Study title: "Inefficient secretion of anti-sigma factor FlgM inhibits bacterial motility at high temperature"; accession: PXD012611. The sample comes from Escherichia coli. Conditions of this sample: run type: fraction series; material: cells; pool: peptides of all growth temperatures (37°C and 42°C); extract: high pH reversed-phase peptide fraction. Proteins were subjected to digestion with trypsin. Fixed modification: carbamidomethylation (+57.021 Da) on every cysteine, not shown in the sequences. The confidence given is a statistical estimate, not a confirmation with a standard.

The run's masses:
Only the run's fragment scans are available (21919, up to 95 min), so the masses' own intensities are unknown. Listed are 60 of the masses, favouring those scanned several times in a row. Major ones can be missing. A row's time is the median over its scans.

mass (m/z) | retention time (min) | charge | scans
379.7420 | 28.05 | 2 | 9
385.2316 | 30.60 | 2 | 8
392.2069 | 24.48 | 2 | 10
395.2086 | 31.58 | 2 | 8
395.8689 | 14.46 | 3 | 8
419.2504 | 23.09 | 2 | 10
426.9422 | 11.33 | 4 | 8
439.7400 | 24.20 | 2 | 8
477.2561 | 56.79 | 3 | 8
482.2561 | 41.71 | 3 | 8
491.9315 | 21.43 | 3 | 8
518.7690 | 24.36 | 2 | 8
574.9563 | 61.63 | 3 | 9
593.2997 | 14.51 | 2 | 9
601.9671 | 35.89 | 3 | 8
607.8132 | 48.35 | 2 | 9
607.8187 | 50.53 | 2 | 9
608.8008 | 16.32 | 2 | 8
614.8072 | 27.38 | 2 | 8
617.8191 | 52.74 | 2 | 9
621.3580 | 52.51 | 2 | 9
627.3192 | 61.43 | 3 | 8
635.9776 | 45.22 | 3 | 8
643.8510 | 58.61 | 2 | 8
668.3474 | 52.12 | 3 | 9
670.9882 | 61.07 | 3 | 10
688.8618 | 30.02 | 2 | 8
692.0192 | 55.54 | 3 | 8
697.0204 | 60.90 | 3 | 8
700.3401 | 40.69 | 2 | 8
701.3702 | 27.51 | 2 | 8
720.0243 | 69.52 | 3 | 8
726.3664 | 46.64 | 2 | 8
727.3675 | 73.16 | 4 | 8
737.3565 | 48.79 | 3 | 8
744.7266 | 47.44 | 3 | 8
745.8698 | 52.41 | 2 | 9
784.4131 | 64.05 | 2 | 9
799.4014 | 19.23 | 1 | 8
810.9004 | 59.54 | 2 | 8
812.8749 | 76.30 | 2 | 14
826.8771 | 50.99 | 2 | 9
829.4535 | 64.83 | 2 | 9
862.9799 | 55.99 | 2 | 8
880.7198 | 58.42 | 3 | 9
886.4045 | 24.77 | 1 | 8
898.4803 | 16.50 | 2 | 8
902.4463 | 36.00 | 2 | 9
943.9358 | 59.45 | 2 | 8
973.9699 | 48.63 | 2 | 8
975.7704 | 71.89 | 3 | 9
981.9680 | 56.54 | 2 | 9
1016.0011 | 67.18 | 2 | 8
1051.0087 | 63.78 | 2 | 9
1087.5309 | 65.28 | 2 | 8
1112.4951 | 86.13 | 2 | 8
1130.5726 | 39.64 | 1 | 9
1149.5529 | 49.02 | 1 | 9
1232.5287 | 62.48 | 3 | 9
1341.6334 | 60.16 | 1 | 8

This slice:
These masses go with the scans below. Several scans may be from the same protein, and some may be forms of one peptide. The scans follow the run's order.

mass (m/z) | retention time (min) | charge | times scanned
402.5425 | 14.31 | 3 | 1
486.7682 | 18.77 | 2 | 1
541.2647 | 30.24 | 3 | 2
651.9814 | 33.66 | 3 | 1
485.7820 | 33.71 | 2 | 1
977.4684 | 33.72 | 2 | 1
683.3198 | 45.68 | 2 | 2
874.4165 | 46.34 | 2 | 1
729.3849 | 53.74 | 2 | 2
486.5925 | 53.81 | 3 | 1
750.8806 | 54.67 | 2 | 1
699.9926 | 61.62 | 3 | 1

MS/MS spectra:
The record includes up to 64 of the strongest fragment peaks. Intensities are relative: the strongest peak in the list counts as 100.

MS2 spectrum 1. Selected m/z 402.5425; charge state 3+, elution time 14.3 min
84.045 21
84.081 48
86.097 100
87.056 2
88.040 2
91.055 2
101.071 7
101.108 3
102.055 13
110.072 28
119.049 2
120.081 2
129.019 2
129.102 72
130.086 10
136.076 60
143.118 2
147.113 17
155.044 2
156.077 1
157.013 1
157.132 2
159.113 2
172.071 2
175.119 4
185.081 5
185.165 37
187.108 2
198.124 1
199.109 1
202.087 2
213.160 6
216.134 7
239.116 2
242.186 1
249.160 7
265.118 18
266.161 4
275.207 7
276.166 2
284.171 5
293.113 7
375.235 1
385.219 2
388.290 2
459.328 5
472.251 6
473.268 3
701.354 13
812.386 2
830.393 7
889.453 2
Peak assignments: 147.113 is y1, 284.171 is y2, 385.219 is y3, 472.251 is y4, 701.354 is y6, 830.393 is y7, 213.160 is b2, 129.102 is y1-18, 130.086 is y1-17, 266.161 is y2-18, 812.386 is y7-18, 185.165 is a2, 239.116 is internal TH, 265.118 is internal YE-28, 293.113 is internal YE, 84.045 is immonium E-18, 84.081 is immonium K-17, 86.097 is immonium L/I, 101.071 is immonium Q, 101.108 is immonium K, 102.055 is immonium E, 110.072 is immonium H, 136.076 is immonium Y
Best match: VIYETQSTHK (0.99)
From: Inducible lysine decarboxylase (cadA, P0A9H4)

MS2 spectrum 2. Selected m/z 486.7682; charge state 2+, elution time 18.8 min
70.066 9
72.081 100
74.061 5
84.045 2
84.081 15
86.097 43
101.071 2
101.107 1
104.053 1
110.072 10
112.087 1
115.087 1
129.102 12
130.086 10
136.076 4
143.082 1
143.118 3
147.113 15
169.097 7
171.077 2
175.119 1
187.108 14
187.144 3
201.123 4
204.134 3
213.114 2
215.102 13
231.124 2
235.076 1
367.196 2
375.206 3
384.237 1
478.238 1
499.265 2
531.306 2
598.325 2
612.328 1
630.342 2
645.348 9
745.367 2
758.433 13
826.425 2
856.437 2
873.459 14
Peak assignments: 147.113 is y1, 375.206 is y3, 531.306 is y4, 645.348 is y5, 758.433 is y6, 873.459 is y7, 215.102 is b2, 598.325 is b5, 826.425 is b7, 129.102 is y1-18, 130.086 is y1-17, 856.437 is y7-17, 187.108 is a2, 384.237 is internal LNR, 499.265 is internal DLNR, 70.066 is immonium P, 72.081 is immonium V, 84.081 is immonium K-17, 86.097 is immonium L/I, 101.107 is immonium K, 104.053 is immonium M, 112.087 is immonium R-17
Best match: VDLNRPMK (0.99)
From: Fumarate hydratase class I, aerobic (fumA, Q8X4P8) (or a close relative)

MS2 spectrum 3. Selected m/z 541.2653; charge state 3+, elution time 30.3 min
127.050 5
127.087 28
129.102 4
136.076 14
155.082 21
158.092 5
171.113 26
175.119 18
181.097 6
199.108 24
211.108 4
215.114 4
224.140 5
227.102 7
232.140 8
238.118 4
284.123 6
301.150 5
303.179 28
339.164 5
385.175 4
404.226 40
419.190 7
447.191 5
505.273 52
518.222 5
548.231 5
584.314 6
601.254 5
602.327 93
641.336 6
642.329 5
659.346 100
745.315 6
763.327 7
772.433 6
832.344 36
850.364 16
Peak assignments: 175.119 is y1, 232.140 is y2, 303.179 is y3, 404.226 is y4, 505.273 is y5, 602.327 is y6, 659.346 is y7, 772.433 is y8, 199.108 is b2, 385.175 is b4, 548.231 is b5, 763.327 is b8, 850.364 is b9, 158.092 is y1-17, 215.114 is y2-17, 584.314 is y6-18, 641.336 is y7-18, 642.329 is y7-17, 181.097 is b2-18, 745.315 is b8-18, 832.344 is b9-18, 171.113 is a2, 127.087 is internal GP-28, 155.082 is internal GP, 227.102 is internal PE, 284.123 is internal PEG, 447.191 is internal PEGY, 518.222 is internal PEGYA, 136.076 is immonium Y
Best match: TPEGYASGSLGPTTAGR (0.98)
From: Fumarate hydratase class I, aerobic (fumA, Q8X4P8)

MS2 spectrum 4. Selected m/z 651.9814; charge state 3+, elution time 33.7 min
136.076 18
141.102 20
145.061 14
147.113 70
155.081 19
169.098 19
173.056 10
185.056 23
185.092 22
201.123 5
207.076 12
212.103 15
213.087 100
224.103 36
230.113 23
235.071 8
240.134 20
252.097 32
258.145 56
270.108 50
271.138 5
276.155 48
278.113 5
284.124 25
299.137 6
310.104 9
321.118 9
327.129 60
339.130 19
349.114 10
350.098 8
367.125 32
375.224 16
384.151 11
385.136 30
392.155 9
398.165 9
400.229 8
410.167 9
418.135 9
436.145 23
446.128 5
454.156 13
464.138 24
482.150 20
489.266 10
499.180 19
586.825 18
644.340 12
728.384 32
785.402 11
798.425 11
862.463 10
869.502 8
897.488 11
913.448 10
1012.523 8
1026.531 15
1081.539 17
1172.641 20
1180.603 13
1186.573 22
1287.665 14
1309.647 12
Peak assignments: 147.113 is y1, 276.155 is y2, 375.224 is y3, 489.266 is y4, 862.463 is y7, 1172.641 is y10, 586.825 is y10^2, 1287.665 is y11, 644.340 is y11^2, 728.384 is y13^2, 785.402 is y14^2, 173.056 is b2, 270.108 is b3, 385.136 is b4, 499.180 is b5, 258.145 is y2-18, 252.097 is b3-18, 367.125 is b4-18, 482.150 is b5-17, 145.061 is a2, 141.102 is internal PA-28, 155.081 is internal GP, 169.098 is internal PA, 185.092 is internal PD-28, 212.103 is internal NP, 213.087 is internal PD, 278.113 is internal YN, 284.124 is internal PAN[Deamidated], 327.129 is internal PDN, 384.151 is internal GPDN, 398.165 is internal DNPA, 136.076 is immonium Y
Best match: DGPDNPAN[Deamidated]GPRPLYNVEK (0.99)
From: Membrane protein insertase YidC (yidC, P65625)

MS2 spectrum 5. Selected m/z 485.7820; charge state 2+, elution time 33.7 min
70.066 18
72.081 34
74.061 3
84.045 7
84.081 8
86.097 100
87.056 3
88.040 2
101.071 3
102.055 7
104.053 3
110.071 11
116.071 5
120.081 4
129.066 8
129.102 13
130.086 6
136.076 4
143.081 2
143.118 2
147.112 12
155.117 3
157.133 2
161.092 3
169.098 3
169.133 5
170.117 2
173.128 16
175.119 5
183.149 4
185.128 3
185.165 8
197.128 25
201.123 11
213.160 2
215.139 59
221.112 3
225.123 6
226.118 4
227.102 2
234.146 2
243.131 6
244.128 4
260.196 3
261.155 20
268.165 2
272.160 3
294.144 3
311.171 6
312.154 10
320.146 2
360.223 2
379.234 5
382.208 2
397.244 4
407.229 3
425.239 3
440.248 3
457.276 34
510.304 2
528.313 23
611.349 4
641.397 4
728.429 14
Peak assignments: 147.112 is y1, 261.155 is y2, 360.223 is y3, 457.276 is y4, 528.313 is y5, 641.397 is y6, 728.429 is y7, 243.131 is b2, 129.102 is y1-18, 130.086 is y1-17, 244.128 is y2-17, 440.248 is y4-17, 225.123 is b2-18, 312.154 is b3-18, 425.239 is b4-18, 102.055 is a1, 215.139 is a2, 157.133 is internal LA-28, 169.098 is internal AP, 169.133 is internal PV-28, 173.128 is internal IS-28, 185.128 is internal LA, 197.128 is internal PV, 201.123 is internal IS, 268.165 is internal APV, 272.160 is internal SLA, 311.171 is internal PVN, 382.208 is internal APVN, 70.066 is immonium P, 72.081 is immonium V, 84.045 is immonium E-18, 84.081 is immonium K-17, 86.097 is immonium L/I, 87.056 is immonium N
Best match: EISLAPVNK (0.99)
From: Multidrug export protein EmrA (emrA, P27303)

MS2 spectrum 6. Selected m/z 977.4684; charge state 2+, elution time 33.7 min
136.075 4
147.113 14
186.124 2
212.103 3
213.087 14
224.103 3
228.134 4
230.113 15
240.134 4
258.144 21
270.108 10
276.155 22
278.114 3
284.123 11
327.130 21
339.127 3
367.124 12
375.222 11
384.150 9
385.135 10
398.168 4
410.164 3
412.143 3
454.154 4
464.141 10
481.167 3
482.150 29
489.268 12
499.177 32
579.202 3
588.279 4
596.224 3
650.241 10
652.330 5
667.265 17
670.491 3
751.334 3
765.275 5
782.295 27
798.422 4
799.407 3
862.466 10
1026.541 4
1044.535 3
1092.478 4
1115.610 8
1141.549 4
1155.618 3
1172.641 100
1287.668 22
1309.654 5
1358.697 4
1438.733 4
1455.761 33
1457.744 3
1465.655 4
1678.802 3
The same neutral mass as scan 4, at another charge and at about the same time. The peaks in common include scan 4's b5, y1, y2, y3, y4, y7, y10 and y11.
Peak assignments: 147.113 is y1, 276.155 is y2, 375.222 is y3, 489.268 is y4, 652.330 is y5, 862.466 is y7, 1115.610 is y9, 1172.641 is y10, 1287.668 is y11, 1358.697 is y12, 1455.761 is y13, 270.108 is b3, 385.135 is b4, 499.177 is b5, 596.224 is b6, 667.265 is b7, 782.295 is b8, 1092.478 is b11, 1465.655 is b14, 258.144 is y2-18, 1155.618 is y10-17, 1438.733 is y13-17, 367.124 is b4-18, 481.167 is b5-18, 482.150 is b5-17, 579.202 is b6-17, 650.241 is b7-17, 765.275 is b8-17, 212.103 is internal NP, 213.087 is internal PD, 278.114 is internal YN, 284.123 is internal PAN[Deamidated], 327.130 is internal PDN, 384.150 is internal GPDN, 398.168 is internal DNPA, 136.075 is immonium Y
Best match: DGPDNPAN[Deamidated]GPRPLYNVEK (0.99)
From: Membrane protein insertase YidC (yidC, P65625)

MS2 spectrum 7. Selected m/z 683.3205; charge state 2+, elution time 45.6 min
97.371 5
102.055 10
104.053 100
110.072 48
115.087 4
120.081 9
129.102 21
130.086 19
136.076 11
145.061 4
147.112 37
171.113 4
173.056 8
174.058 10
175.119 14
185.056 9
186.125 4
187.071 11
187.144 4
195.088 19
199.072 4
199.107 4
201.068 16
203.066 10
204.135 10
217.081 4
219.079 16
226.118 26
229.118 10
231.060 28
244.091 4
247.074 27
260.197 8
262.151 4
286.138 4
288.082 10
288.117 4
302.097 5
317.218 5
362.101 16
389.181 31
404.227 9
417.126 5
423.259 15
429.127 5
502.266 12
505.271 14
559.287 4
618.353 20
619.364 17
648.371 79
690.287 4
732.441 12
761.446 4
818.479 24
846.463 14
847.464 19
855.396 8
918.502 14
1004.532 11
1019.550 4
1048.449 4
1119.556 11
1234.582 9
Peak assignments: 147.112 is y1, 260.197 is y2, 423.259 is y3, 648.371 is y5, 761.446 is y6, 818.479 is y7, 1004.532 is y9, 1119.556 is y10, 1234.582 is y11, 247.074 is b2, 362.101 is b3, 129.102 is y1-18, 130.086 is y1-17, 219.079 is a2, 145.061 is internal N[Deamidated]G-28, 171.113 is internal GL, 173.056 is internal N[Deamidated]G, 187.071 is internal GE, 203.066 is internal DN[Deamidated]-28, 226.118 is internal PQ, 231.060 is internal DN[Deamidated], 244.091 is internal GEG, 288.082 is internal DN[Deamidated]G, 302.097 is internal N[Deamidated]GE, 389.181 is internal PQY, 417.126 is internal DN[Deamidated]GE, 502.266 is internal LPQY, 102.055 is immonium E, 104.053 is immonium M, 136.076 is immonium Y
Best match: MDN[Deamidated]GEGLPQYIK (0.99)
From: Fumarate hydratase class I, aerobic (fumA, Q8X4P8)

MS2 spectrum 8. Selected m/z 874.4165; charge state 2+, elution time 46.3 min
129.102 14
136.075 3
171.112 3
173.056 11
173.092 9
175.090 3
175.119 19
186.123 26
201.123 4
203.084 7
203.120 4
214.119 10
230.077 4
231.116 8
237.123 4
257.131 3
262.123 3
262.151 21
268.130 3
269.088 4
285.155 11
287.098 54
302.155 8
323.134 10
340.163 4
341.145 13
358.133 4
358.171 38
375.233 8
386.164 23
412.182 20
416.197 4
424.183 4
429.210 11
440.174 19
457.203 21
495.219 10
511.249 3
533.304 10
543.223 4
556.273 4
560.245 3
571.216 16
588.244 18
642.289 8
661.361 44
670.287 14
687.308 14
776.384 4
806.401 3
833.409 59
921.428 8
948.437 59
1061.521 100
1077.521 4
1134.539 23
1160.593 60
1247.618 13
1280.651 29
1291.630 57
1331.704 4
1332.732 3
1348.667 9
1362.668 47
Peak assignments: 175.119 is y1, 262.151 is y2, 375.233 is y3, 533.304 is y5, 661.361 is y6, 776.384 is y7, 833.409 is y8, 948.437 is y9, 1061.521 is y10, 1160.593 is y11, 1291.630 is y12, 1362.668 is y13, 173.056 is b2, 287.098 is b3, 386.164 is b4, 457.203 is b5, 588.244 is b6, 687.308 is b7, 269.088 is b3-18, 440.174 is b5-17, 571.216 is b6-17, 670.287 is b7-17, 358.171 is a4, 429.210 is a5, 560.245 is a6, 171.112 is internal VA, 175.090 is internal AM-28, 186.123 is internal NV-28, 201.123 is internal IS, 203.084 is internal AM, 203.120 is internal MV-28, 214.119 is internal NV, 230.077 is internal DN, 231.116 is internal MV, 285.155 is internal NVA, 302.155 is internal VAM, 358.133 is internal GDQG, 416.197 is internal NVAM
Best match: GDNVAMVIN[Deamidated]GDQGTISR (0.99)
From: Uncharacterized protein YfeY (yfeY, P76537)

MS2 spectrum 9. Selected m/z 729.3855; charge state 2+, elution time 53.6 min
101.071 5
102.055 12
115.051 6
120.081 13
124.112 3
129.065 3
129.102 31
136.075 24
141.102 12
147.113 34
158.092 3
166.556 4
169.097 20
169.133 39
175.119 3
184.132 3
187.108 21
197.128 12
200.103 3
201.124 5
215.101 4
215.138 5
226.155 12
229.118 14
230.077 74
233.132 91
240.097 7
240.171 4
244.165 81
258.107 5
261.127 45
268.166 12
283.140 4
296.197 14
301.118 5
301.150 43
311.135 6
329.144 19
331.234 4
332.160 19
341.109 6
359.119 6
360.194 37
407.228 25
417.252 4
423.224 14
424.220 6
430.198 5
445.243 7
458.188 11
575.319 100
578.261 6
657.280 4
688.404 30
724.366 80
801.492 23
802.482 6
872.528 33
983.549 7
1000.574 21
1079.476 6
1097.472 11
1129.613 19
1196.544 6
Peak assignments: 147.113 is y1, 244.165 is y2, 407.228 is y3, 575.319 is y5, 688.404 is y6, 801.492 is y7, 872.528 is y8, 1000.574 is y9, 1129.613 is y10, 115.051 is b2, 230.077 is b3, 329.144 is b4, 458.188 is b5, 657.280 is b7, 129.102 is y1-18, 226.155 is y2-18, 983.549 is y9-17, 311.135 is b4-18, 301.150 is a4, 141.102 is internal PA-28, 169.097 is internal PA, 187.108 is internal DV-28, 200.103 is internal QA, 201.124 is internal VE-28, 215.101 is internal DV, 229.118 is internal VE, 240.097 is internal EQ-18, 258.107 is internal EQ, 332.160 is internal PAY, 445.243 is internal LPAY, 101.071 is immonium Q, 102.055 is immonium E, 136.075 is immonium Y
Best match: GGDVEQALLPAYPK (0.99)
From: Membrane protein insertase YidC (yidC, P65625)

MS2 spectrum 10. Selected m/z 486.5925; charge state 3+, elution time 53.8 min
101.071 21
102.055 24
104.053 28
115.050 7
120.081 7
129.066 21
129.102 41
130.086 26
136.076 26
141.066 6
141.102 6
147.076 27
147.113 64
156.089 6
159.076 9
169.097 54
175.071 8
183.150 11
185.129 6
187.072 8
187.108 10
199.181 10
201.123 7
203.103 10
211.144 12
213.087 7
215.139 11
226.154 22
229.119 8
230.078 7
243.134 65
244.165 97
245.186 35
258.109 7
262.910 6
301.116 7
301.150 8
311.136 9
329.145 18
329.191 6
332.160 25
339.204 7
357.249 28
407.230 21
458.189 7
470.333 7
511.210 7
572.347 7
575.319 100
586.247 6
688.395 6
Same neutral mass as scan 9, at another charge and at about the same time. The peaks in common include scan 9's b3, b4, b5, y1, y2, y3, y5 and y6.
Peak assignments: 147.113 is y1, 244.165 is y2, 407.230 is y3, 575.319 is y5, 688.395 is y6, 115.050 is b2, 230.078 is b3, 329.145 is b4, 458.189 is b5, 586.247 is b6, 129.102 is y1-18, 130.086 is y1-17, 226.154 is y2-18, 311.136 is b4-18, 301.150 is a4, 332.160 is internal PAY, 101.071 is immonium Q, 102.055 is immonium E, 136.076 is immonium Y
Best match: GGDVEQALLPAYPK (0.99)
From: Membrane protein insertase YidC (yidC, P65625)

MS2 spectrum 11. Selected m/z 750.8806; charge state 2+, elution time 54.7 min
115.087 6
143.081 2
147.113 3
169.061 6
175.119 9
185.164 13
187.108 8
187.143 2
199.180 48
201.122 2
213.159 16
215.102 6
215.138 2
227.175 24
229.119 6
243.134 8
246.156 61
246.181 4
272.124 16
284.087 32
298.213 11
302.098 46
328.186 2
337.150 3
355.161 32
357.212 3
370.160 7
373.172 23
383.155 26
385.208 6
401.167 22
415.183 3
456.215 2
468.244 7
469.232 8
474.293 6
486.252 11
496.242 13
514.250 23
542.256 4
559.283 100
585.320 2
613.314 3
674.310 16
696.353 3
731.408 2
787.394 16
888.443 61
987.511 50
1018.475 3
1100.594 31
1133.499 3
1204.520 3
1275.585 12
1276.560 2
Peak assignments: 175.119 is y1, 246.156 is y2, 559.283 is y5, 674.310 is y6, 787.394 is y7, 888.443 is y8, 987.511 is y9, 1100.594 is y10, 302.098 is b3, 401.167 is b4, 514.250 is b5, 613.314 is b6, 542.256 is y5-17, 169.061 is b2-18, 284.087 is b3-18, 383.155 is b4-18, 496.242 is b5-18, 696.353 is b7-18, 373.172 is a4, 585.320 is a6, 185.164 is internal VL-28, 187.108 is internal DV-28, 187.143 is internal TL-28, 201.122 is internal VT, 213.159 is internal VL, 215.102 is internal DV, 215.138 is internal TL, 229.119 is internal LD, 272.124 is internal GDV, 328.186 is internal DVL, 385.208 is internal GDVL
Best match: EGDVLVTLDPTDAR (0.99)
From: Multidrug export protein EmrA (emrA, P27303)

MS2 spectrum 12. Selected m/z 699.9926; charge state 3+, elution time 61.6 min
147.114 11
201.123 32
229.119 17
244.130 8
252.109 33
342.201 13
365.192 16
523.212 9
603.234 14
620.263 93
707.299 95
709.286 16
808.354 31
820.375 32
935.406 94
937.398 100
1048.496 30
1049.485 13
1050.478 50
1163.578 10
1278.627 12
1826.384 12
Peak assignments: 523.212 is y4, 620.263 is y5, 707.299 is y6, 820.375 is y7, 935.406 is y8, 1048.496 is y9, 252.109 is b2, 365.192 is b3, 709.286 is b7, 808.354 is b8, 937.398 is b9, 1050.478 is b10, 1163.578 is b11, 603.234 is y5-17, 1049.485 is p^2, 201.123 is internal IS, 229.119 is internal LN[Deamidated], 342.201 is internal VEI
Best match: NHLN[Deamidated]GN[Deamidated]GVEIIDISPMGCR (0.95)
From: S-ribosylhomocysteine lyase (luxS, Q8X902)

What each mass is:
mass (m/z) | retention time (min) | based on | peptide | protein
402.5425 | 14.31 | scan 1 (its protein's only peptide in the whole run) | VIYETQSTHK | cadA (rests on one peptide)
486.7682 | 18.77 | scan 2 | VDLNRPMK | fumA (or a close relative)
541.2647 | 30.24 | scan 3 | TPEGYASGSLGPTTAGR | fumA
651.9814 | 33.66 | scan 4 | DGPDNPAN[Deamidated]GPRPLYNVEK | yidC
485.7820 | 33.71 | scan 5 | EISLAPVNK | emrA
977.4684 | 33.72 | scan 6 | DGPDNPAN[Deamidated]GPRPLYNVEK | yidC
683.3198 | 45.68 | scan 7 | MDN[Deamidated]GEGLPQYIK | fumA
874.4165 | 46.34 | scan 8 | GDNVAMVIN[Deamidated]GDQGTISR | yfeY
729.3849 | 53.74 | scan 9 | GGDVEQALLPAYPK | yidC
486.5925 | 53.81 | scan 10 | GGDVEQALLPAYPK | yidC
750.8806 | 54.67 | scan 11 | EGDVLVTLDPTDAR | emrA
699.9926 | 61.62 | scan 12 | NHLN[Deamidated]GN[Deamidated]GVEIIDISPMGCR | luxS

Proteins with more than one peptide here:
- Scans 2, 3 and 7: 3 peptides of Fumarate hydratase class I, aerobic (fumA, Q8X4P8). These scans cover residues 361-368, 404-415 and 427-443 of its 548 residues. 1 of the peptides could also come from a close relative.
- Scans 4, 6, 9 and 10: 2 peptides of Membrane protein insertase YidC (yidC, P65625). These scans cover residues 76-89 and 118-135 of its 548 residues.
- Scans 5 and 11: 2 peptides of Multidrug export protein EmrA (emrA, P27303). These scans cover residues 85-98 and 371-379 of its 390 residues.